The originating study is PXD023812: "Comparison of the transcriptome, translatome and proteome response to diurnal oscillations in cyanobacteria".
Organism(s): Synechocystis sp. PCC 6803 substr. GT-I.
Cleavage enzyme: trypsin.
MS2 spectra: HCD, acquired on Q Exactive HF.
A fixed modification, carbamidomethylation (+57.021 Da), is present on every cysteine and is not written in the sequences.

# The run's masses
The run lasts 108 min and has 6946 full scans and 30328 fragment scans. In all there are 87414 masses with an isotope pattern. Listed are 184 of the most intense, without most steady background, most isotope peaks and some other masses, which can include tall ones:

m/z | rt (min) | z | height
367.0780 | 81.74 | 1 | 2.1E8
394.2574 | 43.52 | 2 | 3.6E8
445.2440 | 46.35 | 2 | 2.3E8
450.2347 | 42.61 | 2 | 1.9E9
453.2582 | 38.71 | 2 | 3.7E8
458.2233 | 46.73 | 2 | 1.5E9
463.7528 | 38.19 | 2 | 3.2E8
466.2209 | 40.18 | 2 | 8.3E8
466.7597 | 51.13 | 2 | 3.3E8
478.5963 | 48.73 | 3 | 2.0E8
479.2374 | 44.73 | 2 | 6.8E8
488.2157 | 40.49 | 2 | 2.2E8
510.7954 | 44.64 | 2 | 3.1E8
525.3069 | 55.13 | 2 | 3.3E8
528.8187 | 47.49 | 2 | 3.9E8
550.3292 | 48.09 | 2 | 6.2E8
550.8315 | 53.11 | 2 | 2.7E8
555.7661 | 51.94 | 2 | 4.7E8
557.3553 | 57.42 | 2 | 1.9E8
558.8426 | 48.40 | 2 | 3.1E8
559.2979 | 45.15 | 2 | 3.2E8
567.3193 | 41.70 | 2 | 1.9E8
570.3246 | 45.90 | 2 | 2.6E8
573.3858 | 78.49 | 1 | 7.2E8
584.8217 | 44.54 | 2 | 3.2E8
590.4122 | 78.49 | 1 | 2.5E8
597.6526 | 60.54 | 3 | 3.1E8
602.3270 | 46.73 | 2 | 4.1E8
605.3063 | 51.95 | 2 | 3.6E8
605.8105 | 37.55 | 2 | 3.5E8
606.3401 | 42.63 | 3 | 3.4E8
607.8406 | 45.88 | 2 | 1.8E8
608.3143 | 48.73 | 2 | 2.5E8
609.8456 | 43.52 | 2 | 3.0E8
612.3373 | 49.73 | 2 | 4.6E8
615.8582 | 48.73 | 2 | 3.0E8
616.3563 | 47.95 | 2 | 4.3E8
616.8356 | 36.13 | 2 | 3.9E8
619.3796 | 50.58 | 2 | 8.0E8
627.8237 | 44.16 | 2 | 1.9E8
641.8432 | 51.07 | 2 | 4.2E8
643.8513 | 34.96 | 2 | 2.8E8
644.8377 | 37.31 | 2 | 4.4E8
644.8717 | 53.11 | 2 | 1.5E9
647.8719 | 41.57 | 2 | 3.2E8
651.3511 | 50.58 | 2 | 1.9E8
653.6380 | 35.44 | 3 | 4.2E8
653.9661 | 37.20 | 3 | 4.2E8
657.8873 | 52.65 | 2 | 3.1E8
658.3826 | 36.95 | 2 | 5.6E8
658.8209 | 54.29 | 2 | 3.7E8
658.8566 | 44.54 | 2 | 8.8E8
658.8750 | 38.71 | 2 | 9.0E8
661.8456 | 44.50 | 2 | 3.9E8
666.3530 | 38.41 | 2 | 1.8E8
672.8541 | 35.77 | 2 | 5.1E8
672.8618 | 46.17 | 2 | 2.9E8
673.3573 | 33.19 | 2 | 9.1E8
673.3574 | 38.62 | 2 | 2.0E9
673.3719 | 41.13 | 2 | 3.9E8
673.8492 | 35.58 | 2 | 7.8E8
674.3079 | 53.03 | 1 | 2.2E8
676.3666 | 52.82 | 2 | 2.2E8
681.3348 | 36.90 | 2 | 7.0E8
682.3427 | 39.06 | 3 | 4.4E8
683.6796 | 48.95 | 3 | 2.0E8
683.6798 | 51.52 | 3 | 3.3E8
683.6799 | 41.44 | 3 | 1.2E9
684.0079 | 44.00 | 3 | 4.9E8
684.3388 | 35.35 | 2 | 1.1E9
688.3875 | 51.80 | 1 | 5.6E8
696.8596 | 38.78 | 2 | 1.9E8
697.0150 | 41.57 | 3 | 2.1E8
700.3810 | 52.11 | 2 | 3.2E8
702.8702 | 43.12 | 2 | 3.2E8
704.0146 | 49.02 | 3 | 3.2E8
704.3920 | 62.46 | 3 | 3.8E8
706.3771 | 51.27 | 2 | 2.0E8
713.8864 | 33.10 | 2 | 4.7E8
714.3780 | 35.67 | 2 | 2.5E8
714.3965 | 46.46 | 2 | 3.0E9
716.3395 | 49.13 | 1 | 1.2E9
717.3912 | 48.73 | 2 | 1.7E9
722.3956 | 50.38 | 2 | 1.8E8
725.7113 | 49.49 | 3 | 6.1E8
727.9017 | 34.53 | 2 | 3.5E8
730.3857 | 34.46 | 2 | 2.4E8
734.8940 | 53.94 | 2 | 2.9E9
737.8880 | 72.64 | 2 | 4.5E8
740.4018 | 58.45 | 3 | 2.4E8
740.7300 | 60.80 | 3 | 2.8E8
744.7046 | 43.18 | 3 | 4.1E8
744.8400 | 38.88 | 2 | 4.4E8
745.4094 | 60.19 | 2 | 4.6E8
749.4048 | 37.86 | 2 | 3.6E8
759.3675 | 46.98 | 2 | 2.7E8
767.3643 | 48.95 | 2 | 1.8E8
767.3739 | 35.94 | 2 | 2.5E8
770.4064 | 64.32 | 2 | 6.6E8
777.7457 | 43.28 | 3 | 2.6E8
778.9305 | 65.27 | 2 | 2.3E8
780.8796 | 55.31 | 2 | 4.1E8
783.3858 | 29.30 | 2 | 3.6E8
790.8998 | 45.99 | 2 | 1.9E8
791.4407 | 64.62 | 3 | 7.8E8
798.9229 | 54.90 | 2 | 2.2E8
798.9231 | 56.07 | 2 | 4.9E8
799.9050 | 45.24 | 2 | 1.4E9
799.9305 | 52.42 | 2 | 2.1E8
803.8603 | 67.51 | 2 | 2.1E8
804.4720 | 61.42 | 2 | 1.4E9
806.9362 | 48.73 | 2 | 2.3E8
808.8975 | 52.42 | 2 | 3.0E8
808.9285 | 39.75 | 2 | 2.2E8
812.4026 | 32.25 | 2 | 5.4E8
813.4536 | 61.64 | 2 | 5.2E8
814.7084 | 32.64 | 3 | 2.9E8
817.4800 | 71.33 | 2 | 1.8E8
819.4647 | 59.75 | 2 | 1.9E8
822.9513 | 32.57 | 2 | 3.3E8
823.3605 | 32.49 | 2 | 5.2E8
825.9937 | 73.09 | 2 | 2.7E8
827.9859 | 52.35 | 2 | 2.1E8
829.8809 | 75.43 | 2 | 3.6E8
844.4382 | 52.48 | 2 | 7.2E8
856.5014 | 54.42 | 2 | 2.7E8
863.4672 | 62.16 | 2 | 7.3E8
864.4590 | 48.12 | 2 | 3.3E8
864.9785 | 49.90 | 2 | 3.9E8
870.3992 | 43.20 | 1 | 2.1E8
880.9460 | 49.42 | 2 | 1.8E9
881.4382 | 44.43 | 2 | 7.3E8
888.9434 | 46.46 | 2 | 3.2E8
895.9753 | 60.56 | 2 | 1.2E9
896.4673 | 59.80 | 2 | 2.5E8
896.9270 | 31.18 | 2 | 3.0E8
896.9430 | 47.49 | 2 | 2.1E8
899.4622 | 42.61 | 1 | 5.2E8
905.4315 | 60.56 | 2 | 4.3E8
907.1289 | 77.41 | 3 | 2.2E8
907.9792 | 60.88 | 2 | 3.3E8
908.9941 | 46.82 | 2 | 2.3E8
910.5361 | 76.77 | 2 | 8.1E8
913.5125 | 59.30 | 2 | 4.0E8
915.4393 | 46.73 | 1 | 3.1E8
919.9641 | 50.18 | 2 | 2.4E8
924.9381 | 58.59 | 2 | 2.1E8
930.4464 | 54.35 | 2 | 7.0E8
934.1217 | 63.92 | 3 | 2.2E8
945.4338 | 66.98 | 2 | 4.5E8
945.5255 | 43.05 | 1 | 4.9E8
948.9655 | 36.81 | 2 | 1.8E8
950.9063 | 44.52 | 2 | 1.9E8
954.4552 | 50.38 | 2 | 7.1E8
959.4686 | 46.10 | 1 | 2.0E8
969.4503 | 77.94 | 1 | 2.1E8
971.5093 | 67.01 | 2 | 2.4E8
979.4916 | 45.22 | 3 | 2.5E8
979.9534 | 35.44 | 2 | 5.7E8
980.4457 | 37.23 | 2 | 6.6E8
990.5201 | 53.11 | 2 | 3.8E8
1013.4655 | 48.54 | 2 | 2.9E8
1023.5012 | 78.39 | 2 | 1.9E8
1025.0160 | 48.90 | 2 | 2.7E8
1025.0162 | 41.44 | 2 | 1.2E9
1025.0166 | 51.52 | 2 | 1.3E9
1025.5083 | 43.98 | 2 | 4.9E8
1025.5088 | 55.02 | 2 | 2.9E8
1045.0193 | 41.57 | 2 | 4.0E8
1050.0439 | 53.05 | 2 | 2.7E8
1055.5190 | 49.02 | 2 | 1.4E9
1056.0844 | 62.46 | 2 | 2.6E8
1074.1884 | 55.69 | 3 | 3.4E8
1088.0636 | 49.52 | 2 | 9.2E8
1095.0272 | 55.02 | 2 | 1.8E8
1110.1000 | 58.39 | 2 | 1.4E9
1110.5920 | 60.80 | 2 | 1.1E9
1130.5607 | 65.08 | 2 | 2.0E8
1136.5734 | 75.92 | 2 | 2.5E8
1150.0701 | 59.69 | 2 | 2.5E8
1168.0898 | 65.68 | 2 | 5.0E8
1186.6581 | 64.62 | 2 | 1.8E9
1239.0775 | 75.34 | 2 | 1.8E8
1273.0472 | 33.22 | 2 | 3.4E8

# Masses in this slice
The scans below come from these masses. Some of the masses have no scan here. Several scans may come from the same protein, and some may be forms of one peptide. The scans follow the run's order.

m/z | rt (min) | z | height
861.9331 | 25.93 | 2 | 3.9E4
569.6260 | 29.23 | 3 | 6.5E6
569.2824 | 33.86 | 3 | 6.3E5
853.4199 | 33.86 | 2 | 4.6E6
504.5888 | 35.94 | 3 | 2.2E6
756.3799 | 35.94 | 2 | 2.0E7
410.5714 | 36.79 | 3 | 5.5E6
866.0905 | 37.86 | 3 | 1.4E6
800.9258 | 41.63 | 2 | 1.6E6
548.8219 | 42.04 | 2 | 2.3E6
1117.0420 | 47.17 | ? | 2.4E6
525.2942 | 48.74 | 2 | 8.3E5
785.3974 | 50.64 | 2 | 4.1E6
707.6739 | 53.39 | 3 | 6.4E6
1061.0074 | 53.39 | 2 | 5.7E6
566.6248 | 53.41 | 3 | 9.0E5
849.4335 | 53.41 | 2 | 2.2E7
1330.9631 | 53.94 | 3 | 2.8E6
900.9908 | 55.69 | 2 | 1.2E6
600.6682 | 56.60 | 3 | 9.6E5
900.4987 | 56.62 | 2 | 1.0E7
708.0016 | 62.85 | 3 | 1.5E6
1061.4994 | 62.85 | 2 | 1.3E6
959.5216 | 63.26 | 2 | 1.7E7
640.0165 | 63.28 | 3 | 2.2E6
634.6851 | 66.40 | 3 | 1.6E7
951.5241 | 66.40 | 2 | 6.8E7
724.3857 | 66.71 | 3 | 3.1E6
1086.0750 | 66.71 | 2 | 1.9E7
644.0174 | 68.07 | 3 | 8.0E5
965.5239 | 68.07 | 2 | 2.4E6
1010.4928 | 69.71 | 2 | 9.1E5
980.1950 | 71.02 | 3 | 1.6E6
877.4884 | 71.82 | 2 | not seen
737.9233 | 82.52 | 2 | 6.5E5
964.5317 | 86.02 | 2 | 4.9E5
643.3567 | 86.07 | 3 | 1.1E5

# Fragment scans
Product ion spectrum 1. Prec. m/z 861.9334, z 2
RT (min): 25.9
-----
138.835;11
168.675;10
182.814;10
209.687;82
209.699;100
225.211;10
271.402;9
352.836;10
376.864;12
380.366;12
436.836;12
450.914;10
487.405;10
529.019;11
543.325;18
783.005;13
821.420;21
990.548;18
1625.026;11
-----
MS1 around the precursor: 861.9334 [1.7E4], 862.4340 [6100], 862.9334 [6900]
Peptide call: QM[Oxidation]IGATDPHAAAPGTIR
Est. probability: 60%
Protein: Nucleoside diphosphate kinase (ndk, P74494), if the peptide is right
Fragment annotation: 543.325 is y5; 990.548 is y10

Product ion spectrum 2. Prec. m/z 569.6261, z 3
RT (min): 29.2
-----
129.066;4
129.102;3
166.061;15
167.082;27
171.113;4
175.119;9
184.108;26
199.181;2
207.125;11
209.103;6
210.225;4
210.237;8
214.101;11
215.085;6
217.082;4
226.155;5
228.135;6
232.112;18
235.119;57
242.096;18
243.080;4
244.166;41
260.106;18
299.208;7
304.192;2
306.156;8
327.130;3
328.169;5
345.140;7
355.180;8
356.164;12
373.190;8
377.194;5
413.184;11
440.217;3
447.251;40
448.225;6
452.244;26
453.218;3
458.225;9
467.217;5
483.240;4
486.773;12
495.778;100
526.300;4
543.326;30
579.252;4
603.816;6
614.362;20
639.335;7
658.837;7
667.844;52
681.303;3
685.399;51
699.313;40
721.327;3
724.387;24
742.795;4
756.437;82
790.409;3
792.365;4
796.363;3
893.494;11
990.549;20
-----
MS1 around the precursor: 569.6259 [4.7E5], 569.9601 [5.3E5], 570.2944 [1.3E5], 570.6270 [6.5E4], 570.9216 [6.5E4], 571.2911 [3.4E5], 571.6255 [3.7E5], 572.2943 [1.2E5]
Peptide call: QMIGATDPHAAAPGTIR
Est. probability: 99%
Protein: Nucleoside diphosphate kinase (ndk, P74494)
Fragment annotation: 175.119 is y1; 543.326 is y5; 614.362 is y6; 685.399 is y7; 756.437 is y8; 893.494 is y9; 447.251 is y9++; 990.549 is y10; 495.778 is y10++; 603.816 is y12++; 639.335 is y13++; 667.844 is y14++; 724.387 is y15++; 260.106 is b2; 373.190 is b3; 526.300 is y5-NH3; 486.773 is y10-H2O++; 658.837 is y14-H2O++; 242.096 is b2-H2O; 243.080 is b2-NH3; 355.180 is b3-H2O; 356.164 is b3-NH3; 413.184 is b4-NH3; 483.240 is b5-H2O; 699.313 is b7-H2O; 796.363 is b8-H2O; 467.217 is b9-H2O++; 232.112 is a2; 129.066 is internal GA; 171.113 is internal IG; 207.125 is internal PH-CO; 209.103 is internal HA; 217.082 is internal TD; 235.119 is internal PH; 306.156 is internal PHA; 345.140 is internal GATD; 377.194 is internal PHAA

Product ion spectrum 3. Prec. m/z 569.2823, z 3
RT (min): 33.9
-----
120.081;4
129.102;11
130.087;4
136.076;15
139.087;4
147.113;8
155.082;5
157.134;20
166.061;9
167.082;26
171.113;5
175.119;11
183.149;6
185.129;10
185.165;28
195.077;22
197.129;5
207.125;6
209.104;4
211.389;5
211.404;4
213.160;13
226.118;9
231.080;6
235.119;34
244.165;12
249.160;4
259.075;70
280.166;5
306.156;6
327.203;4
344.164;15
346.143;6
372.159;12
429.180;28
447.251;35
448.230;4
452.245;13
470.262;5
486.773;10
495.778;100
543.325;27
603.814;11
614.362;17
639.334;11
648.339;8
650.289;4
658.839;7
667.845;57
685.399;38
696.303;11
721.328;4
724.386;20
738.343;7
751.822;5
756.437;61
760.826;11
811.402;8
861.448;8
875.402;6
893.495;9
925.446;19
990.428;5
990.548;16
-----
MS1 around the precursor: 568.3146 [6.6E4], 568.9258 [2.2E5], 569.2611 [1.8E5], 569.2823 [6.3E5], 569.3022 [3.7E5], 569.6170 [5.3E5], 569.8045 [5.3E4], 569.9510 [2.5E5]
Relative to scan 2, the neutral mass is about 1.03 Da lighter. Shared peaks include that scan's y9, y9++, y10, y10++, y12++, y13++, y14++ and y15++. Moved by the same mass: scan 2's b2 to 259.075, b3 to 372.159.
Peptide call: [Gln->pyro-Glu]-QM[Oxidation]IGATDPHAAAPGTIR
Est. probability: 99%
Protein: Nucleoside diphosphate kinase (ndk, P74494)
Fragment annotation: 175.119 is y1; 543.325 is y5; 614.362 is y6; 685.399 is y7; 756.437 is y8; 893.495 is y9; 447.251 is y9++; 990.548 is y10; 495.778 is y10++; 603.814 is y12++; 639.334 is y13++; 667.845 is y14++; 724.386 is y15++; 259.075 is b2; 372.159 is b3; 429.180 is b4; 486.773 is y10-H2O++; 658.839 is y14-H2O++; 195.077 is b2-CH4SO; 650.289 is b14-H2O++; 231.080 is a2; 344.164 is a3; 155.082 is internal PG; 171.113 is internal IG; 207.125 is internal PH-CO; 209.104 is internal HA; 226.118 is internal APG; 235.119 is internal PH; 306.156 is internal PHA; 448.230 is internal PHAAA

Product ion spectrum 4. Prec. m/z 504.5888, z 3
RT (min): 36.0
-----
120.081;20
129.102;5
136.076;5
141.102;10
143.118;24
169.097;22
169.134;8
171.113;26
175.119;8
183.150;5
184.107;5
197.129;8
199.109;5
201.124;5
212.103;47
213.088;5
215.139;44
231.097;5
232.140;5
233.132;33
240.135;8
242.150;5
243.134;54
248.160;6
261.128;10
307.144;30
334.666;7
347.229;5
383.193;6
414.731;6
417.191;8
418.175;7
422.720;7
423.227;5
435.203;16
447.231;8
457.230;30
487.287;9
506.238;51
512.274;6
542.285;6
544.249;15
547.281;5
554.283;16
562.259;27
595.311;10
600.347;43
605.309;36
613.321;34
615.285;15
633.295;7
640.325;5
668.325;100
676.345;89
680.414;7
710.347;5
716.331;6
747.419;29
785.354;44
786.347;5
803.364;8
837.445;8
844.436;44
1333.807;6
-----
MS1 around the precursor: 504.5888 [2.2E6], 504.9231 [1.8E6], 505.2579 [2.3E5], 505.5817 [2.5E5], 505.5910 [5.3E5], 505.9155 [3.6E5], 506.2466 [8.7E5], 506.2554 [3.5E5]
Peptide call: LEVDPNPAAVAQCK
Est. probability: 99%
Protein: Thioredoxin-like protein slr1139 (slr1139, P73263)
Fragment annotation: 307.144 is y2; 435.203 is y3; 506.238 is y4; 605.309 is y5; 676.345 is y6; 844.436 is y8; 422.720 is y8++; 243.134 is b2; 457.230 is b4; 554.283 is b5; 668.325 is b6; 129.102 is y1-H2O; 417.191 is y3-H2O; 418.175 is y3-NH3; 215.139 is a2; 141.102 is internal PA-CO; 143.118 is internal AV-CO; 169.097 is internal PA; 171.113 is internal AV; 184.107 is internal PN-CO; 212.103 is internal PN; 213.088 is internal DP; 240.135 is internal PAA; 242.150 is internal AAV

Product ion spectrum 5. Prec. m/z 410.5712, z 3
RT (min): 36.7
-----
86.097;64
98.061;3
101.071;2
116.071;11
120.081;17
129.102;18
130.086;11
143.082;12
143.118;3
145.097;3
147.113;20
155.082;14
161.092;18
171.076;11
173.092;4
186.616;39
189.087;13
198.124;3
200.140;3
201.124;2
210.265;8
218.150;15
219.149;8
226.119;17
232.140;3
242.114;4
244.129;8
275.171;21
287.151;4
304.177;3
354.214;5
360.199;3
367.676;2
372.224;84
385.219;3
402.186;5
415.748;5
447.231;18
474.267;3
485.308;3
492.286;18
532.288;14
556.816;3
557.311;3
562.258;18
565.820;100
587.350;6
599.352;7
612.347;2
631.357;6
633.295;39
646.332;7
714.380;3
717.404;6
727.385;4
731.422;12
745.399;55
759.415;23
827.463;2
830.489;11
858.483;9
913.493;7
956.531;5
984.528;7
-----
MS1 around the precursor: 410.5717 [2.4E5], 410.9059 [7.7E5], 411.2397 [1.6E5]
Peptide call: not identified

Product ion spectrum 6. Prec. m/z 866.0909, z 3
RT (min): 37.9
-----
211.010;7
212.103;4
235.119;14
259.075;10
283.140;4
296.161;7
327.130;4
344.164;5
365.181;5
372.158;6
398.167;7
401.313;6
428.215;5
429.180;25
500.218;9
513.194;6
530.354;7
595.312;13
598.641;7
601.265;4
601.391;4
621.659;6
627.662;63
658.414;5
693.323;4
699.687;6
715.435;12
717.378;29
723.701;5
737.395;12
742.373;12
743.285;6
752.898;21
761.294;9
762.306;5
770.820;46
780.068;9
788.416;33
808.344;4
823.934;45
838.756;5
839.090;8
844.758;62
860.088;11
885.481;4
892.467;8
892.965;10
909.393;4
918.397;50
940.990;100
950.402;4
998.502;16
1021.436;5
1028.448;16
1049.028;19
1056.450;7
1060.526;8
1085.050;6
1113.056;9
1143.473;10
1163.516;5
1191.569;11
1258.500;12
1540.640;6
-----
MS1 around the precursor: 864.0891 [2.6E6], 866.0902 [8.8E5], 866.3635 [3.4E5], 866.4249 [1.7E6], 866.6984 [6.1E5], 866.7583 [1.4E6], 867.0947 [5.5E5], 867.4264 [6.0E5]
Compared with scan 3, the neutral mass is about 890.43 Da heavier. The peaks in common include that scan's b2, b3 and b4. Moved by the same mass, divided by the ion's charge: scan 3's y9++ to 892.467 (y18++ here), y10++ to 940.990 (y19++ here), y12++ to 1049.028 (y21++ here), y14++ to 1113.056 (y23++ here).
Peptide call: [Gln->pyro-Glu]-QM[Oxidation]IGATDPHAAAPGTIRGDYGVSVGR
Est. probability: 90%
Protein: Nucleoside diphosphate kinase (ndk, P74494)
Fragment annotation: 737.395 is y7; 717.378 is y14++; 752.898 is y15++; 788.416 is y16++; 823.934 is y17++; 892.467 is y18++; 940.990 is y19++; 998.502 is y20++; 1049.028 is y21++; 1113.056 is y23++; 742.373 is y23+++; 780.068 is y24+++; 259.075 is b2; 372.158 is b3; 429.180 is b4; 500.218 is b5; 601.265 is b6; 950.402 is b9; 1021.436 is b10; 1163.516 is b12; 365.181 is b4-CH4SO; 344.164 is a3; 844.758 is parent-CH4SO+++; 860.088 is parent-H2O+++; 235.119 is internal PH; 892.965 is y18++ M+1

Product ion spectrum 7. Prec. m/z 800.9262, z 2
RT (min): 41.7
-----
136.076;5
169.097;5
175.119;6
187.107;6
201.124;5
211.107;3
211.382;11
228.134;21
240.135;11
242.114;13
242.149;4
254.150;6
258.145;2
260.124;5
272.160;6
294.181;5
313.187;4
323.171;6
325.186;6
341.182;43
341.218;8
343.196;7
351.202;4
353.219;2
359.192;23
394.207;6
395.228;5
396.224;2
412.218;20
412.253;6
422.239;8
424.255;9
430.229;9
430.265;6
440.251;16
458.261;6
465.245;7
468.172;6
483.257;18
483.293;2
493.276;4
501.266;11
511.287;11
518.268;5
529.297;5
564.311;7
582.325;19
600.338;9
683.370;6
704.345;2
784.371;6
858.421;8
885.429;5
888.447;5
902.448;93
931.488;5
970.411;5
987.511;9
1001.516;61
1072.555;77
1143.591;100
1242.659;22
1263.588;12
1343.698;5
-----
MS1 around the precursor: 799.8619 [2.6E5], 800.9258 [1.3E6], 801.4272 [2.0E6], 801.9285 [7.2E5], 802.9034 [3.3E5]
Peptide call: VSATVAAVTPWSGAQR
Est. probability: 99%
Protein: Ribosomal RNA small subunit methyltransferase G (rsmG, Q55787)
Fragment annotation: 175.119 is y1; 518.268 is y5; 704.345 is y6; 902.448 is y8; 1001.516 is y9; 501.266 is y9++; 1072.555 is y10; 1143.591 is y11; 1242.659 is y12; 1343.698 is y13; 187.107 is b2; 258.145 is b3; 359.192 is b4; 458.261 is b5; 529.297 is b6; 600.338 is b7; 784.371 is y7-NH3; 885.429 is y8-NH3; 169.097 is b2-H2O; 240.135 is b3-H2O; 341.182 is b4-H2O; 440.251 is b5-H2O; 511.287 is b6-H2O; 582.325 is b7-H2O; 430.265 is a5; 201.124 is internal TV; 242.114 is internal SAT-H2O; 242.149 is internal VAA; 254.150 is internal ATV-H2O; 260.124 is internal SAT; 272.160 is internal ATV; 341.218 is internal VAAV; 343.196 is internal ATVA

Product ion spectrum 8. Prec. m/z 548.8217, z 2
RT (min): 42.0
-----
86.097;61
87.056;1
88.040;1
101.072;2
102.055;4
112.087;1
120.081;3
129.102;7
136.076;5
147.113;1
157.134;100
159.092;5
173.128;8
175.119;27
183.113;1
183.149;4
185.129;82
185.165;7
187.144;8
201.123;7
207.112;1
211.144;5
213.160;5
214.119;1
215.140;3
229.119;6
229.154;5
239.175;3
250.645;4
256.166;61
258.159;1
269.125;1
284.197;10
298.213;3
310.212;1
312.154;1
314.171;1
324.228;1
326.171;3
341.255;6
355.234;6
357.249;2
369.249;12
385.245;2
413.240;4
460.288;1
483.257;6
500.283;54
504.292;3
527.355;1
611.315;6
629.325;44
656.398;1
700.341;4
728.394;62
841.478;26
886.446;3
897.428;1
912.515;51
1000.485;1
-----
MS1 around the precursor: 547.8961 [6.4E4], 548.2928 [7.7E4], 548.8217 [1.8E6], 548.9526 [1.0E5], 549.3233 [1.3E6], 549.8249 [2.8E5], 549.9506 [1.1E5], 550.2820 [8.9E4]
Peptide call: AIALVEPIDR
Est. probability: 99%
Protein: RNA helicase CrhR (crhR, Q55804)
Fragment annotation: 175.119 is y1; 500.283 is y4; 629.325 is y5; 728.394 is y6; 841.478 is y7; 912.515 is y8; 185.129 is b2; 256.166 is b3; 369.249 is b4; 483.257 is y4-NH3; 611.315 is y5-H2O; 157.134 is a2; 341.255 is a4; 183.149 is internal PI-CO; 185.165 is internal LV-CO; 201.123 is internal VE-CO; 211.144 is internal PI; 213.160 is internal LV; 229.119 is internal VE; 284.197 is internal ALV; 298.213 is internal IAL; 326.171 is internal VEP; 413.240 is internal ALVE; 86.097 is immonium L/I; 88.040 is immonium D; 102.055 is immonium E; 112.087 is immonium R-NH3

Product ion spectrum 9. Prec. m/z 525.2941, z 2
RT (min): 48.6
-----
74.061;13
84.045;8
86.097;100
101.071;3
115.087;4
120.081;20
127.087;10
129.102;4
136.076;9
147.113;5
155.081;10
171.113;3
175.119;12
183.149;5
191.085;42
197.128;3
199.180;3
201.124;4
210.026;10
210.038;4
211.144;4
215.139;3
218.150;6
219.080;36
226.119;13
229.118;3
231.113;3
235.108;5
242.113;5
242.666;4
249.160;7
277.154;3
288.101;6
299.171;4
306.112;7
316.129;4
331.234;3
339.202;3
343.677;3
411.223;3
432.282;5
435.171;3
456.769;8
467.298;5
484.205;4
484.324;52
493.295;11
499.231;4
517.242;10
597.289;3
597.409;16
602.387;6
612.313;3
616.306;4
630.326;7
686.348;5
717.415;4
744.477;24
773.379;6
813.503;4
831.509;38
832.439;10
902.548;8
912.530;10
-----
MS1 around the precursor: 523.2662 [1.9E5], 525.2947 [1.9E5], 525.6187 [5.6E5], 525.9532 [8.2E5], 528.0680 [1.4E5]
Peptide call: M[Oxidation]ASFLPLVR
Est. probability: 99%
Protein: RNA helicase CrhR (crhR, Q55804)
Fragment annotation: 175.119 is y1; 484.324 is y4; 242.666 is y4++; 597.409 is y5; 744.477 is y6; 831.509 is y7; 902.548 is y8; 219.080 is b2; 306.112 is b3; 467.298 is y4-NH3; 813.503 is y7-H2O; 155.081 is b2-CH4SO; 242.113 is b3-CH4SO; 288.101 is b3-H2O; 435.171 is b4-H2O; 191.085 is a2; 493.295 is parent-CH4SO++; 183.149 is internal LP-CO; 211.144 is internal LP; 235.108 is internal SF; 86.097 is immonium L/I; 120.081 is immonium F

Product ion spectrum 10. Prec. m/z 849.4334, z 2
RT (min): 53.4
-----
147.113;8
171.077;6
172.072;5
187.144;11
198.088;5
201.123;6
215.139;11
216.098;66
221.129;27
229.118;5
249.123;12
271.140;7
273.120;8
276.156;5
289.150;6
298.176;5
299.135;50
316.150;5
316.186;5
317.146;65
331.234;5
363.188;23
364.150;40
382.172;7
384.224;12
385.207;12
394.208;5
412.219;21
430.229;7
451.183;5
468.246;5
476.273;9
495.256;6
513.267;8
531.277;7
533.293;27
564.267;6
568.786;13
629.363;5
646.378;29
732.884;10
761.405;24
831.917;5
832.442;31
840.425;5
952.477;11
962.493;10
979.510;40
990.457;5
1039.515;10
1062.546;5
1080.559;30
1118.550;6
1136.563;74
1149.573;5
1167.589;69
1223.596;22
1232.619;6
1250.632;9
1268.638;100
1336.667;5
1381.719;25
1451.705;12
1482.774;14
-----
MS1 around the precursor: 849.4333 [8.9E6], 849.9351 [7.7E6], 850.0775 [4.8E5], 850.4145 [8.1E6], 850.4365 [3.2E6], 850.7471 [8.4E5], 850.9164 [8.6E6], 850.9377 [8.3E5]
Peptide call: TNTLTSTFADLGLSEK
Est. probability: 99%
Protein: RNA helicase CrhR (crhR, Q55804)
Fragment annotation: 147.113 is y1; 276.156 is y2; 363.188 is y3; 476.273 is y4; 533.293 is y5; 646.378 is y6; 761.405 is y7; 832.442 is y8; 979.510 is y9; 1080.559 is y10; 1167.589 is y11; 1268.638 is y12; 1381.719 is y13; 1482.774 is y14; 216.098 is b2; 317.146 is b3; 430.229 is b4; 531.277 is b5; 962.493 is y9-NH3; 1062.546 is y10-H2O; 1149.573 is y11-H2O; 1250.632 is y12-H2O; 732.884 is y14-H2O++; 198.088 is b2-H2O; 299.135 is b3-H2O; 412.219 is b4-H2O; 513.267 is b5-H2O; 289.150 is a3; 840.425 is parent-H2O++; 187.144 is internal TL-CO; 201.123 is internal LS; 215.139 is internal TL; 221.129 is internal TF-CO; 229.118 is internal DL; 249.123 is internal TF; 298.176 is internal TLT-H2O; 316.186 is internal TLT

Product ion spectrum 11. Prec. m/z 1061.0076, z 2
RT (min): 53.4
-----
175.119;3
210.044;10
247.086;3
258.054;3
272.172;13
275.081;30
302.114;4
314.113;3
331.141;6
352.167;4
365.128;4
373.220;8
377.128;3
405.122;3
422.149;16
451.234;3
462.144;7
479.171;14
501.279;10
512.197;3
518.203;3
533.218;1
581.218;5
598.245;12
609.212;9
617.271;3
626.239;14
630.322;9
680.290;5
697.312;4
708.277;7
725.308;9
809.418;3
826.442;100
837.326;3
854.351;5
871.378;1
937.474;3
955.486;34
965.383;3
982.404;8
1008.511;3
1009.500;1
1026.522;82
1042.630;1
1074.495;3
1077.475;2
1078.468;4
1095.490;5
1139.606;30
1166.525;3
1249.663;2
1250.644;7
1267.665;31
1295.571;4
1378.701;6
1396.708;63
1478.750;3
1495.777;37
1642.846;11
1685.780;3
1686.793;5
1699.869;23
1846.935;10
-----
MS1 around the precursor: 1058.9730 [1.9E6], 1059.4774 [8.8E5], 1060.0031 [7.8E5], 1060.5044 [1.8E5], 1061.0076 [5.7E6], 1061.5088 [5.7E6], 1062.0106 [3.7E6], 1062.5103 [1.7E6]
Peptide call: NCFGFVEQIAEPVEQTPR
Est. probability: 99%
Protein: Sll0518 protein (sll0518, Q55466)
Fragment annotation: 175.119 is y1; 272.172 is y2; 373.220 is y3; 501.279 is y4; 630.322 is y5; 826.442 is y7; 955.486 is y8; 1026.522 is y9; 1139.606 is y10; 1267.665 is y11; 1396.708 is y12; 1495.777 is y13; 1642.846 is y14; 1699.869 is y15; 1846.935 is y16; 275.081 is b2; 422.149 is b3; 479.171 is b4; 626.239 is b5; 725.308 is b6; 854.351 is b7; 982.404 is b8; 1095.490 is b9; 1166.525 is b10; 1295.571 is b11; 809.418 is y7-NH3; 937.474 is y8-H2O; 1008.511 is y9-H2O; 1009.500 is y9-NH3; 1249.663 is y11-H2O; 1250.644 is y11-NH3; 1378.701 is y12-H2O; 1478.750 is y13-NH3; 258.054 is b2-NH3; 405.122 is b3-NH3; 462.144 is b4-NH3; 609.212 is b5-NH3; 708.277 is b6-NH3; 837.326 is b7-NH3; 965.383 is b8-NH3; 1077.475 is b9-H2O; 1078.468 is b9-NH3; 247.086 is a2; 598.245 is a5; 697.312 is a6; 352.167 is internal FGF; 365.128 is internal CFG; 451.234 is internal FGFV; 512.197 is internal CFGF

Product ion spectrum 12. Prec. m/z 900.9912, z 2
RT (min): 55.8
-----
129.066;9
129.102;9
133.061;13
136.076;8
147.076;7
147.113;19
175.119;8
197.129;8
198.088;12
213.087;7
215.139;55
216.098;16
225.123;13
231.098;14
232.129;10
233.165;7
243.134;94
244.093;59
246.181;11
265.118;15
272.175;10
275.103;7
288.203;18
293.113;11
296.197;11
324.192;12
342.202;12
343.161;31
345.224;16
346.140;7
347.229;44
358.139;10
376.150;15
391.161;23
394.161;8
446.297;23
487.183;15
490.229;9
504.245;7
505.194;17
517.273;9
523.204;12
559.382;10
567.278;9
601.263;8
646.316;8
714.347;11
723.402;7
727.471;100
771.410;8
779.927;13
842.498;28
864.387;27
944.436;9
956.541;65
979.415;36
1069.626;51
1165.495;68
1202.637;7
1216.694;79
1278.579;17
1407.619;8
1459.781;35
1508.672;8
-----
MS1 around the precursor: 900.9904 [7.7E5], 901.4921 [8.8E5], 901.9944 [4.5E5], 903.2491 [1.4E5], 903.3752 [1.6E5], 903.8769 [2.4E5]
Peptide call: ELVN[Deamidated]QFLNDPALVTVK
Est. probability: 90%
Next best: ELVNQ[Deamidated]FLNDPALVTVK 5%
Localization is not certain.
Protein: RNA helicase CrhR (crhR, Q55804)
Fragment annotation for the leading candidate: 147.113 is y1; 246.181 is y2; 347.229 is y3; 446.297 is y4; 559.382 is y5; 727.471 is y7; 842.498 is y8; 956.541 is y9; 1069.626 is y10; 1216.694 is y11; 1459.781 is y13; 779.927 is y14++; 243.134 is b2; 342.202 is b3; 129.102 is y1-H2O; 771.410 is y14-NH3++; 225.123 is b2-H2O; 324.192 is b3-H2O; 567.278 is b5-H2O; 714.347 is b6-H2O; 215.139 is a2; 213.087 is internal DP; 216.098 is internal N[Deamidated]Q-CO; 244.093 is internal N[Deamidated]Q; 343.161 is internal VN[Deamidated]Q; 391.161 is internal N[Deamidated]QF; 490.229 is internal VN[Deamidated]QF; 504.245 is internal N[Deamidated]QFL

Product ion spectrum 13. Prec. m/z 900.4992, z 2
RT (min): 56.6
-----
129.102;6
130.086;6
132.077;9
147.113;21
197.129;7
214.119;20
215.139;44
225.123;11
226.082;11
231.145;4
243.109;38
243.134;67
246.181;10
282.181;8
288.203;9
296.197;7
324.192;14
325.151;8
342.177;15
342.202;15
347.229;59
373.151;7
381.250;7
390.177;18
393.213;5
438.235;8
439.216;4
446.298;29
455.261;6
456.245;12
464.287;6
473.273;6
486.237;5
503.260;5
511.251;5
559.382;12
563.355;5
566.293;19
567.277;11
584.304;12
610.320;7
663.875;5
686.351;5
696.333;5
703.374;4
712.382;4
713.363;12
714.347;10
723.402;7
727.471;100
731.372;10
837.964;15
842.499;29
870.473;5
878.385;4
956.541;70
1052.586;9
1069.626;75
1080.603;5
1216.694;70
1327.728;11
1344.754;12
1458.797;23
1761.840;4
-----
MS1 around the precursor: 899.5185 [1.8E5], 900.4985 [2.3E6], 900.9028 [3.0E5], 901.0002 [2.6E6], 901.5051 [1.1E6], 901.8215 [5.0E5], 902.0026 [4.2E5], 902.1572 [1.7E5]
Against scan 12, the neutral mass is about 0.98 Da lighter. The peaks in common include scan 12's y3, y4, y5, y7, y8, y9, y10 and y11. Moved by the same mass: scan 12's y13 to 1458.797.
Peptide call: ELVNQFLNDPALVTVK
Est. probability: 99%
Protein: RNA helicase CrhR (crhR, Q55804)
Fragment annotation: 147.113 is y1; 246.181 is y2; 347.229 is y3; 446.298 is y4; 559.382 is y5; 727.471 is y7; 842.499 is y8; 956.541 is y9; 1069.626 is y10; 1216.694 is y11; 1344.754 is y12; 1458.797 is y13; 243.134 is b2; 342.202 is b3; 456.245 is b4; 584.304 is b5; 731.372 is b6; 129.102 is y1-H2O; 130.086 is y1-NH3; 1327.728 is y12-NH3; 663.875 is y12-H2O++; 225.123 is b2-H2O; 324.192 is b3-H2O; 438.235 is b4-H2O; 439.216 is b4-NH3; 566.293 is b5-H2O; 567.277 is b5-NH3; 713.363 is b6-H2O; 714.347 is b6-NH3; 215.139 is a2; 703.374 is a6; 214.119 is internal VN; 243.109 is internal NQ; 282.181 is internal PAL; 342.177 is internal VNQ; 381.250 is internal PALV; 390.177 is internal NQF; 455.261 is internal LVNQ; 503.260 is internal NQFL

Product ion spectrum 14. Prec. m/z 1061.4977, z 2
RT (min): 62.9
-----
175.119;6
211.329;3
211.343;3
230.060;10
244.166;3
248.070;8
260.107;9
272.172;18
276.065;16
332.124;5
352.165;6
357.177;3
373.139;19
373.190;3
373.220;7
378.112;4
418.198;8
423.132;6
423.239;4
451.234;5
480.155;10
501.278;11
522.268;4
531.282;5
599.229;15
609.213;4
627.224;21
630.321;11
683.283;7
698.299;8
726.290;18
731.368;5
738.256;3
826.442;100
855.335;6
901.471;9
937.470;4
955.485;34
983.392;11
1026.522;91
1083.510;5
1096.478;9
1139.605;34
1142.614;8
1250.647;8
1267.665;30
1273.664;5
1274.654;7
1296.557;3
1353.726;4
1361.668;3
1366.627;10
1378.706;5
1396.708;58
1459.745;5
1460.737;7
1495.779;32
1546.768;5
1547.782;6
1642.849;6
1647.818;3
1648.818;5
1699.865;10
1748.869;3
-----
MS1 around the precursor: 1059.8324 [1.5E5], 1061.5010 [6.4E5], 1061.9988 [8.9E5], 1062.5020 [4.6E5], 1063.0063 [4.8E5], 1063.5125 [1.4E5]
Compared with scan 11, this peptide measures about 0.98 Da heavier. Shared peaks include that scan's y8, y9, y10, y11, y12, y13, y14 and y15. Shifted by that mass: scan 11's b2 to 276.065, b3 to 423.132, b4 to 480.155, b5 to 627.224, b6 to 726.290.
Peptide call: N[Deamidated]CFGFVEQIAEPVEQTPR
Est. probability: 99%
Protein: Sll0518 protein (sll0518, Q55466)
Fragment annotation: 175.119 is y1; 272.172 is y2; 373.220 is y3; 501.278 is y4; 630.321 is y5; 826.442 is y7; 955.485 is y8; 1026.522 is y9; 1139.605 is y10; 1267.665 is y11; 1396.708 is y12; 1495.779 is y13; 1642.849 is y14; 1699.865 is y15; 276.065 is b2; 423.132 is b3; 480.155 is b4; 627.224 is b5; 726.290 is b6; 855.335 is b7; 983.392 is b8; 1096.478 is b9; 1296.557 is b11; 937.470 is y8-H2O; 1250.647 is y11-NH3; 1378.706 is y12-H2O; 609.213 is b5-H2O; 248.070 is a2; 599.229 is a5; 698.299 is a6; 352.165 is internal FGF; 357.177 is internal VEQ; 451.234 is internal FGFV

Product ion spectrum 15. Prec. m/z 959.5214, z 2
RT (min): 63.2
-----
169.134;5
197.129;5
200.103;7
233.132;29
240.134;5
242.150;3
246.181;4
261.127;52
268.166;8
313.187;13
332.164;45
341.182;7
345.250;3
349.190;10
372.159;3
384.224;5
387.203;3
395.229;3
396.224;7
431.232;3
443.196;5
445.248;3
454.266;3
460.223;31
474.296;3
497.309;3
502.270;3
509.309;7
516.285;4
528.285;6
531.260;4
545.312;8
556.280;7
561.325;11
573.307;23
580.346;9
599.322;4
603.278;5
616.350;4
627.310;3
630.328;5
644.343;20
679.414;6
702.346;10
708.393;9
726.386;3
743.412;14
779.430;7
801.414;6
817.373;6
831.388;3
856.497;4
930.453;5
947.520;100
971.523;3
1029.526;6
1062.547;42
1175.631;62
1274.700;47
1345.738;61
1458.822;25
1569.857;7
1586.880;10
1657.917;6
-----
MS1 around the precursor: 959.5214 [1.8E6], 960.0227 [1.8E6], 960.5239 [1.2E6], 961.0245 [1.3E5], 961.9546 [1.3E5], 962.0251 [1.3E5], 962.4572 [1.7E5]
Peptide call: M[Oxidation]LAQLAVLDPAAFSEVVK
Est. probability: 99%
Protein: Large ribosomal subunit protein bL20 (rplT, P48957)
Fragment annotation: 246.181 is y2; 345.250 is y3; 474.296 is y4; 561.325 is y5; 708.393 is y6; 779.430 is y7; 947.520 is y9; 1062.547 is y10; 1175.631 is y11; 1274.700 is y12; 1345.738 is y13; 1458.822 is y14; 1586.880 is y15; 1657.917 is y16; 261.127 is b2; 332.164 is b3; 460.223 is b4; 573.307 is b5; 644.343 is b6; 743.412 is b7; 856.497 is b8; 971.523 is b9; 1569.857 is y15-NH3; 197.129 is b2-CH4SO; 268.166 is b3-CH4SO; 396.224 is b4-CH4SO; 443.196 is b4-NH3; 509.309 is b5-CH4SO; 556.280 is b5-NH3; 580.346 is b6-CH4SO; 679.414 is b7-CH4SO; 726.386 is b7-NH3; 233.132 is a2; 545.312 is a5; 616.350 is a6; 200.103 is internal AQ; 240.134 is internal PAA; 242.150 is internal QL; 313.187 is internal LAQ; 384.224 is internal AQLA; 387.203 is internal PAAF; 603.278 is internal PAAFSE

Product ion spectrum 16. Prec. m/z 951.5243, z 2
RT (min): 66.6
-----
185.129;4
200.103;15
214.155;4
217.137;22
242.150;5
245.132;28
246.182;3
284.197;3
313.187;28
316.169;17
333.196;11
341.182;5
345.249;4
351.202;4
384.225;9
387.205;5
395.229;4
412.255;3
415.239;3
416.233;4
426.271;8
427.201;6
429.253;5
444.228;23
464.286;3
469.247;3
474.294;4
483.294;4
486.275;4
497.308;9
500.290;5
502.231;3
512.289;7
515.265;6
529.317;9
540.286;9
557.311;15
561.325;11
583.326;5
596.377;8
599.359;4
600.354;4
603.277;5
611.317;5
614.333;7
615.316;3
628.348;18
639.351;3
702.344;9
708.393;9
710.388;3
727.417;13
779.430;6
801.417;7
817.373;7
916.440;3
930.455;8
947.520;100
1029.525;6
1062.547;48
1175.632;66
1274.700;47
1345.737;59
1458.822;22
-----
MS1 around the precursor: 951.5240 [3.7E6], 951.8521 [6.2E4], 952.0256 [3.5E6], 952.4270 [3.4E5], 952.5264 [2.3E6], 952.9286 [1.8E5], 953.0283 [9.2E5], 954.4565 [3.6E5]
Against scan 15, this peptide measures about 15.99 Da lighter. The peaks in common include scan 15's y6, y7, y9, y10, y11, y12, y13 and y14. Moved by the same mass: scan 15's b2 to 245.132, b3 to 316.169, b4 to 444.228, b5 to 557.311, b6 to 628.348.
Peptide call: MLAQLAVLDPAAFSEVVK
Est. probability: 99%
Protein: Large ribosomal subunit protein bL20 (rplT, P48957)
Fragment annotation: 246.182 is y2; 345.249 is y3; 474.294 is y4; 561.325 is y5; 708.393 is y6; 779.430 is y7; 947.520 is y9; 1062.547 is y10; 1175.632 is y11; 1274.700 is y12; 1345.737 is y13; 1458.822 is y14; 245.132 is b2; 316.169 is b3; 444.228 is b4; 557.311 is b5; 628.348 is b6; 727.417 is b7; 427.201 is b4-NH3; 540.286 is b5-NH3; 611.317 is b6-NH3; 710.388 is b7-NH3; 217.137 is a2; 416.233 is a4; 529.317 is a5; 600.354 is a6; 185.129 is internal LA; 200.103 is internal AQ; 214.155 is internal QL-CO; 242.150 is internal QL; 284.197 is internal LAV; 313.187 is internal LAQ; 384.225 is internal AQLA; 387.205 is internal PAAF; 412.255 is internal QLAV; 426.271 is internal LAQL; 603.277 is internal PAAFSE

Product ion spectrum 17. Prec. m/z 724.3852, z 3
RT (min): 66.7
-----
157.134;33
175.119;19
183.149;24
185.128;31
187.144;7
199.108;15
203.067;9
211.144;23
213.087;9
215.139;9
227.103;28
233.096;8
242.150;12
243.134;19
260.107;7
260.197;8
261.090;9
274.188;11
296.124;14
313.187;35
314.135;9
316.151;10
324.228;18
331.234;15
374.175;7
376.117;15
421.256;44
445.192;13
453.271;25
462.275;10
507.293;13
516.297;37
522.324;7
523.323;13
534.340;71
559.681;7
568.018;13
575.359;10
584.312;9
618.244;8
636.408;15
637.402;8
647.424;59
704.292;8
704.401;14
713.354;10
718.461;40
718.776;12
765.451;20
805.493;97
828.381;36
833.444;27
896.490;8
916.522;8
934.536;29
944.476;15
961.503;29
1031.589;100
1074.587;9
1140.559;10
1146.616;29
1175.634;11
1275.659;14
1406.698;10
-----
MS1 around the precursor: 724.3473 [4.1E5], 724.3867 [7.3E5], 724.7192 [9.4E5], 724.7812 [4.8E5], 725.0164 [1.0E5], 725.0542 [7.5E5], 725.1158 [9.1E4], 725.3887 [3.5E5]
Peptide call: ALQPILEMEDPESAIIFVR
Est. probability: 99%
Protein: RNA helicase CrhR (crhR, Q55804)
Fragment annotation: 175.119 is y1; 274.188 is y2; 421.256 is y3; 534.340 is y4; 647.424 is y5; 718.461 is y6; 805.493 is y7; 934.536 is y8; 1031.589 is y9; 516.297 is y9++; 1146.616 is y10; 1275.659 is y11; 1406.698 is y12; 185.128 is b2; 313.187 is b3; 523.323 is b5; 636.408 is b6; 765.451 is b7; 896.490 is b8; 1140.559 is b10; 916.522 is y8-H2O; 507.293 is y9-H2O++; 157.134 is a2; 183.149 is internal PI-CO; 199.108 is internal PE-CO; 211.144 is internal PI; 213.087 is internal DP; 215.139 is internal LE-CO; 227.103 is internal PE; 233.096 is internal EM-CO; 242.150 is internal LQ; 243.134 is internal LE; 261.090 is internal EM; 296.124 is internal PES-H2O; 314.135 is internal PES; 324.228 is internal PIL; 374.175 is internal LEM; 376.117 is internal MED; 453.271 is internal PILE; 584.312 is internal PILEM; 713.354 is internal PILEME

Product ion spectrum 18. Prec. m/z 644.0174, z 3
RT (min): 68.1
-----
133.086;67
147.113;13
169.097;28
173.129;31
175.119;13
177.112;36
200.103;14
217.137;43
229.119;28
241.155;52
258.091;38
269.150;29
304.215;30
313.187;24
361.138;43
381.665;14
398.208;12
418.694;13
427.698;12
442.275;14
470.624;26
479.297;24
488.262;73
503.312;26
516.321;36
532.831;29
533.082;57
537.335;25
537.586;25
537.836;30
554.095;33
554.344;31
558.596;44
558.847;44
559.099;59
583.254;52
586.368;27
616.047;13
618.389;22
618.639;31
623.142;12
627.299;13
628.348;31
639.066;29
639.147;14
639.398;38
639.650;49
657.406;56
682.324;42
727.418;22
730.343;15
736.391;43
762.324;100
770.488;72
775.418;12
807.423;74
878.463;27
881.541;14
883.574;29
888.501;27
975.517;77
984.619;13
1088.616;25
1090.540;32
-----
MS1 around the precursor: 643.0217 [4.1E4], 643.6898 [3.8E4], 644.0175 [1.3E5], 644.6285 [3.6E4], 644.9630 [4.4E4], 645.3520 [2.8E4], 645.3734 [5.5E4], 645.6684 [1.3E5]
Compared with scan 16, this peptide measures about 28.00 Da heavier. Recurring here: scan 16's b6 and b7. Shifted by that mass: scan 16's y6 to 736.391, y7 to 807.423, y9 to 975.517, y10 to 1090.540.
Peptide call: MLAQLAVLDPAAFS[Formyl]EVVK
Est. probability: 85%
Protein: Large ribosomal subunit protein bL20 (rplT, P48957)
Fragment annotation: 147.113 is y1; 173.129 is y3++; 736.391 is y6; 807.423 is y7; 878.463 is y8; 975.517 is y9; 488.262 is y9++; 1090.540 is y10; 628.348 is b6; 727.418 is b7; 217.137 is a2; 313.187 is internal LAQ

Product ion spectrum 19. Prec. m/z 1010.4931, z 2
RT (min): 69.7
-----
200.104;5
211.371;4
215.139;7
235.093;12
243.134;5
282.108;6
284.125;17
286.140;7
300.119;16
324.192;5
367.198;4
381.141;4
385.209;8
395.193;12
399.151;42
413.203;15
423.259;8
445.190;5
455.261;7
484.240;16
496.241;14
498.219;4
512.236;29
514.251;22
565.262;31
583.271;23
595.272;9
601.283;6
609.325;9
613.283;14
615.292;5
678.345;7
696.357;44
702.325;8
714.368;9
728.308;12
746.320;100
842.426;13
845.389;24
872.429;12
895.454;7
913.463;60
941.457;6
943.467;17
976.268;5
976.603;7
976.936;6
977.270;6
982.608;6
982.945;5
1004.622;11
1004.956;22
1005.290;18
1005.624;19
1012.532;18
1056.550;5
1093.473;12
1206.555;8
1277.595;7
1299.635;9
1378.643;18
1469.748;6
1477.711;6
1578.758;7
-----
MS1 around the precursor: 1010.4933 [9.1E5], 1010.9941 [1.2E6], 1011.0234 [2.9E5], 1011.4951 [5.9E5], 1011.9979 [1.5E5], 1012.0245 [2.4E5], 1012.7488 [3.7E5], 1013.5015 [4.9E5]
Peptide call: ELAQTVTAIADELMEEEK
Est. probability: 90%
Protein: Slr0249 protein (slr0249, P72708)
Fragment annotation: 1093.473 is y9; 1206.555 is y10; 1277.595 is y11; 1378.643 is y12; 1477.711 is y13; 1578.758 is y14; 243.134 is b2; 595.272 is y10-NH3++; 215.139 is a2

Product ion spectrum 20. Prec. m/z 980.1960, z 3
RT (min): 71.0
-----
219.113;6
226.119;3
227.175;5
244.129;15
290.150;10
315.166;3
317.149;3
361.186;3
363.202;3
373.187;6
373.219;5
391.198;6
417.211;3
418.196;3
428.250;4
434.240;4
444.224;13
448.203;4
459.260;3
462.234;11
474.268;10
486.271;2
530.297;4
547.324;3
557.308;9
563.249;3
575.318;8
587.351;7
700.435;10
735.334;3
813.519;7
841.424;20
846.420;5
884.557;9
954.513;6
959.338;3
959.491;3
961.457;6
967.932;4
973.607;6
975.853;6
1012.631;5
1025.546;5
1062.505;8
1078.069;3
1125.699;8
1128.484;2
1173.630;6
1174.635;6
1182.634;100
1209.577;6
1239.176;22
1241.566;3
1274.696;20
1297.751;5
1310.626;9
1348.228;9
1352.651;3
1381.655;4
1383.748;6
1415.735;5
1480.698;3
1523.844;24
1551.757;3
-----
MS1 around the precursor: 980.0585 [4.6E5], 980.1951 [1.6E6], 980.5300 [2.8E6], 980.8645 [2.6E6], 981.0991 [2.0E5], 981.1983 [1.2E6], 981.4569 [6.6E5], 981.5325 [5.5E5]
Peptide call: TAAFALPLMDRIDPEGDLQALILTPTR
Est. probability: 99%
Protein: RNA helicase CrhR (crhR, Q55804)
Fragment annotation: 373.219 is y3; 474.268 is y4; 587.351 is y5; 700.435 is y6; 813.519 is y7; 884.557 is y8; 1125.699 is y10; 1297.751 is y12; 1523.844 is y14; 1182.634 is y21++; 1239.176 is y22++; 1274.696 is y23++; 1348.228 is y24++; 1383.748 is y25++; 244.129 is b3; 391.198 is b4; 462.234 is b5; 575.318 is b6; 1415.735 is b13; 1173.630 is y21-H2O++; 226.119 is b3-H2O; 373.187 is b4-H2O; 444.224 is b5-H2O; 557.308 is b6-H2O; 841.424 is b16-NH3++; 363.202 is a4; 434.240 is a5; 547.324 is a6; 219.113 is internal AF; 227.175 is internal LI; 290.150 is internal AAF; 361.186 is internal AAFA

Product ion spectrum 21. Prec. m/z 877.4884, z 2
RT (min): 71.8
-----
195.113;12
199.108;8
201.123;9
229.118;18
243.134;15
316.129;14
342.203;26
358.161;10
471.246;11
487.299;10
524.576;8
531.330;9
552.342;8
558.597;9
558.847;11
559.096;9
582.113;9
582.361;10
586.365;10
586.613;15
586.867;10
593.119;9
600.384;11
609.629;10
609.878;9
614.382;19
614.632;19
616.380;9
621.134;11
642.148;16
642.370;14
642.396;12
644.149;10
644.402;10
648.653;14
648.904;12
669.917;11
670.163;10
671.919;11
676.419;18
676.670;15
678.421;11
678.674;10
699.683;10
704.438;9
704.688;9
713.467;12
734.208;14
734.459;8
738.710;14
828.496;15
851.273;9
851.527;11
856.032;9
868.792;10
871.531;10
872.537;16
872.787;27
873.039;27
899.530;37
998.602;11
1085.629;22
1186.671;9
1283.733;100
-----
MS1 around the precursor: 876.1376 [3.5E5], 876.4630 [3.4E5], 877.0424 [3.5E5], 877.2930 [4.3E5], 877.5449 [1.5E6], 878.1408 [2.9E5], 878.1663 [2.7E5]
Peptide call: LDLEPTSVADILAQLR
Est. probability: 99%
Protein: Glutathione hydrolase proenzyme (ggt, P74181)
Fragment annotation: 487.299 is y4; 600.384 is y5; 713.467 is y6; 828.496 is y7; 899.530 is y8; 998.602 is y9; 1085.629 is y10; 1186.671 is y11; 1283.733 is y12; 642.370 is y12++; 229.118 is b2; 342.203 is b3; 471.246 is b4; 201.123 is a2; 358.161 is internal DLE

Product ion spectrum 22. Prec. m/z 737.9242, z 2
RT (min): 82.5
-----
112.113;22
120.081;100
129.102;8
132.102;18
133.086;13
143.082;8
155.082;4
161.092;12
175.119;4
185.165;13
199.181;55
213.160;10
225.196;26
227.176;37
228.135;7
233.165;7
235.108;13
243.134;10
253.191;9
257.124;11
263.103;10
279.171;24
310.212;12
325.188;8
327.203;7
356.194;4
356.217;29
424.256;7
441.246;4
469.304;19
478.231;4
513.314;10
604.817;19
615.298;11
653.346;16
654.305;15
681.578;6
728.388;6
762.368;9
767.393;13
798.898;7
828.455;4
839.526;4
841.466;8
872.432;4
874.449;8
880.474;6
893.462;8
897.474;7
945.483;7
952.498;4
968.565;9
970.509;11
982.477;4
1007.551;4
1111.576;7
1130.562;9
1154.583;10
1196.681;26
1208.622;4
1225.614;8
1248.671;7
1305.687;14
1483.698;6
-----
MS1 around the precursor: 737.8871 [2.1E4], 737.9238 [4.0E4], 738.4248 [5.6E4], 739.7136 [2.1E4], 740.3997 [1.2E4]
Peptide call: LLELLKEELDFI
Est. probability: 99%
Protein: Thioredoxin-like protein slr1139 (slr1139, P73263)
Fragment annotation: 132.102 is y1; 279.171 is y2; 893.462 is y7; 1248.671 is y10; 227.176 is b2; 356.217 is b3; 469.304 is b4; 839.526 is b7; 968.565 is b8; 1196.681 is b10; 199.181 is a2; 235.108 is internal DF-CO; 243.134 is internal LE; 263.103 is internal DF; 120.081 is immonium F
Probably mixed in: LVNWDFVAANLAAA, charge 2, m/z 737.89; its peaks: 161.092 is y2; 213.160 is b2; 327.203 is b3; 874.449 is b7; 945.483 is b8; 1130.562 is b10

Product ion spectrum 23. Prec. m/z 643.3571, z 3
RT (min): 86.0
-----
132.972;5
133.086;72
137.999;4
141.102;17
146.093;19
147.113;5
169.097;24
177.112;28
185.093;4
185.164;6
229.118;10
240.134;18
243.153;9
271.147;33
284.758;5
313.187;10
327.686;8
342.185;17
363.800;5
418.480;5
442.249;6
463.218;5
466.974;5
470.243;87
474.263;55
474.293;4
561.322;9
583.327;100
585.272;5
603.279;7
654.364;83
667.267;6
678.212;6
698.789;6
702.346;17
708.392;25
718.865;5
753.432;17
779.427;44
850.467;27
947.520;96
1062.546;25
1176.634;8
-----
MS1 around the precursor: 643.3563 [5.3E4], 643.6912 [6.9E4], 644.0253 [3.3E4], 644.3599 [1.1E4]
Relative to scan 16, the neutral mass is about 26.02 Da heavier. Shared peaks include scan 16's y4, y5, y6, y7, y9 and y10. Moved by the same mass: scan 16's b2 to 271.147, b3 to 342.185, b4 to 470.243, b5 to 583.327, b6 to 654.364.
Peptide call: [Delta:H(2)C(2)]-MLAQLAVLDPAAFSEVVK
Est. probability: 90%
Protein: Large ribosomal subunit protein bL20 (rplT, P48957)
Fragment annotation: 147.113 is y1; 474.293 is y4; 561.322 is y5; 708.392 is y6; 779.427 is y7; 850.467 is y8; 947.520 is y9; 474.263 is y9++; 1062.546 is y10; 271.147 is b2; 342.185 is b3; 470.243 is b4; 583.327 is b5; 654.364 is b6; 753.432 is b7; 243.153 is a2; 442.249 is a4; 141.102 is internal PA-CO; 169.097 is internal PA; 229.118 is internal LD; 240.134 is internal PAA; 313.187 is internal LAQ; 463.218 is internal FSEV; 603.279 is internal PAAFSE

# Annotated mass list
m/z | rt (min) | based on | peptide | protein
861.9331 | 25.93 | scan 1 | QM[Oxidation]IGATDPHAAAPGTIR (uncertain) | ndk, if the peptide is right
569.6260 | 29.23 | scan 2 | QMIGATDPHAAAPGTIR | ndk
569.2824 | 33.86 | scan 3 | [Gln->pyro-Glu]-QM[Oxidation]IGATDPHAAAPGTIR | ndk
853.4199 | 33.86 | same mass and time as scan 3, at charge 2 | [Gln->pyro-Glu]-QM[Oxidation]IGATDPHAAAPGTIR | ndk
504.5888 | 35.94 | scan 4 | LEVDPNPAAVAQCK | slr1139
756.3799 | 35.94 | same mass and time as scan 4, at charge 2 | LEVDPNPAAVAQCK | slr1139
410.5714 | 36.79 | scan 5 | not assigned | -
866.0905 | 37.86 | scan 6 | [Gln->pyro-Glu]-QM[Oxidation]IGATDPHAAAPGTIRGDYGVSVGR | ndk
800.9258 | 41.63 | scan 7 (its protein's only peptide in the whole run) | VSATVAAVTPWSGAQR | rsmG (rests on one peptide)
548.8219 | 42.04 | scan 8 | AIALVEPIDR | crhR
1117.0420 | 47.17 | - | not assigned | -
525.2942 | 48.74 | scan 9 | M[Oxidation]ASFLPLVR | crhR
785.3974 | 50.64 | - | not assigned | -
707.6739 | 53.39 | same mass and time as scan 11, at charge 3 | NCFGFVEQIAEPVEQTPR | Sll0518 protein (Q55466)
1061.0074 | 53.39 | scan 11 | NCFGFVEQIAEPVEQTPR | Sll0518 protein (Q55466)
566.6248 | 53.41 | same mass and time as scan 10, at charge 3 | TNTLTSTFADLGLSEK | crhR
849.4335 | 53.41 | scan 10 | TNTLTSTFADLGLSEK | crhR
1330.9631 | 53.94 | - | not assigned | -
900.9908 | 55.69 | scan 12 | ELVN[Deamidated]QFLNDPALVTVK (site uncertain) | crhR
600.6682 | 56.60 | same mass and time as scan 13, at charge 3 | ELVNQFLNDPALVTVK | crhR
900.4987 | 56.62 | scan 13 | ELVNQFLNDPALVTVK | crhR
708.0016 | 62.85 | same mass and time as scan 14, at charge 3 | N[Deamidated]CFGFVEQIAEPVEQTPR | Sll0518 protein (Q55466)
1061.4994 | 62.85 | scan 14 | N[Deamidated]CFGFVEQIAEPVEQTPR | Sll0518 protein (Q55466)
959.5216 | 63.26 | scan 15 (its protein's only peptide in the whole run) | M[Oxidation]LAQLAVLDPAAFSEVVK | rplT (rests on one peptide)
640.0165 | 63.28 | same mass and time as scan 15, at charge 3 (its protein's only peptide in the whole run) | M[Oxidation]LAQLAVLDPAAFSEVVK | rplT (rests on one peptide)
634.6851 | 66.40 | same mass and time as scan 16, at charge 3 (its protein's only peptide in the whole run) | MLAQLAVLDPAAFSEVVK | rplT (rests on one peptide)
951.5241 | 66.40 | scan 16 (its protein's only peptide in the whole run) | MLAQLAVLDPAAFSEVVK | rplT (rests on one peptide)
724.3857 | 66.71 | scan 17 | ALQPILEMEDPESAIIFVR | crhR
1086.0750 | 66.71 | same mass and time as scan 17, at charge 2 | ALQPILEMEDPESAIIFVR | crhR
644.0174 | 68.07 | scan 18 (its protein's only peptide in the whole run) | MLAQLAVLDPAAFS[Formyl]EVVK | rplT (rests on one peptide)
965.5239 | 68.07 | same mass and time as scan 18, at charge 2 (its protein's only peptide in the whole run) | MLAQLAVLDPAAFS[Formyl]EVVK | rplT (rests on one peptide)
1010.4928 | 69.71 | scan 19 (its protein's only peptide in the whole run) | ELAQTVTAIADELMEEEK | Slr0249 protein (P72708) (rests on one peptide)
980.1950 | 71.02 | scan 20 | TAAFALPLMDRIDPEGDLQALILTPTR | crhR
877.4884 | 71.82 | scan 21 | LDLEPTSVADILAQLR | ggt
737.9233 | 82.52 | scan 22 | LLELLKEELDFI | slr1139
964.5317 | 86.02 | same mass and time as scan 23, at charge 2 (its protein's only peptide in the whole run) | [Delta:H(2)C(2)]-MLAQLAVLDPAAFSEVVK | rplT (rests on one peptide)
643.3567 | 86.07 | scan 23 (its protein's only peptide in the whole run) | [Delta:H(2)C(2)]-MLAQLAVLDPAAFSEVVK | rplT (rests on one peptide)

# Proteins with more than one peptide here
- Scans 2, 3 and 6: 2 peptides of Nucleoside diphosphate kinase (ndk, P74494). These scans cover residues 86-111 of its 149 residues. Scan 1 may belong here too.
- Scans 4 and 22: 2 peptides of Thioredoxin-like protein slr1139 (slr1139, P73263). These scans cover residues 57-70 and 98-109 of its 109 residues.
- Scans 8, 9, 10, 12, 13, 17 and 20: 6 peptides of RNA helicase CrhR (crhR, Q55804). These scans cover residues 2-17, 58-84, 195-210, 235-253, 345-354 and 400-408 of its 492 residues.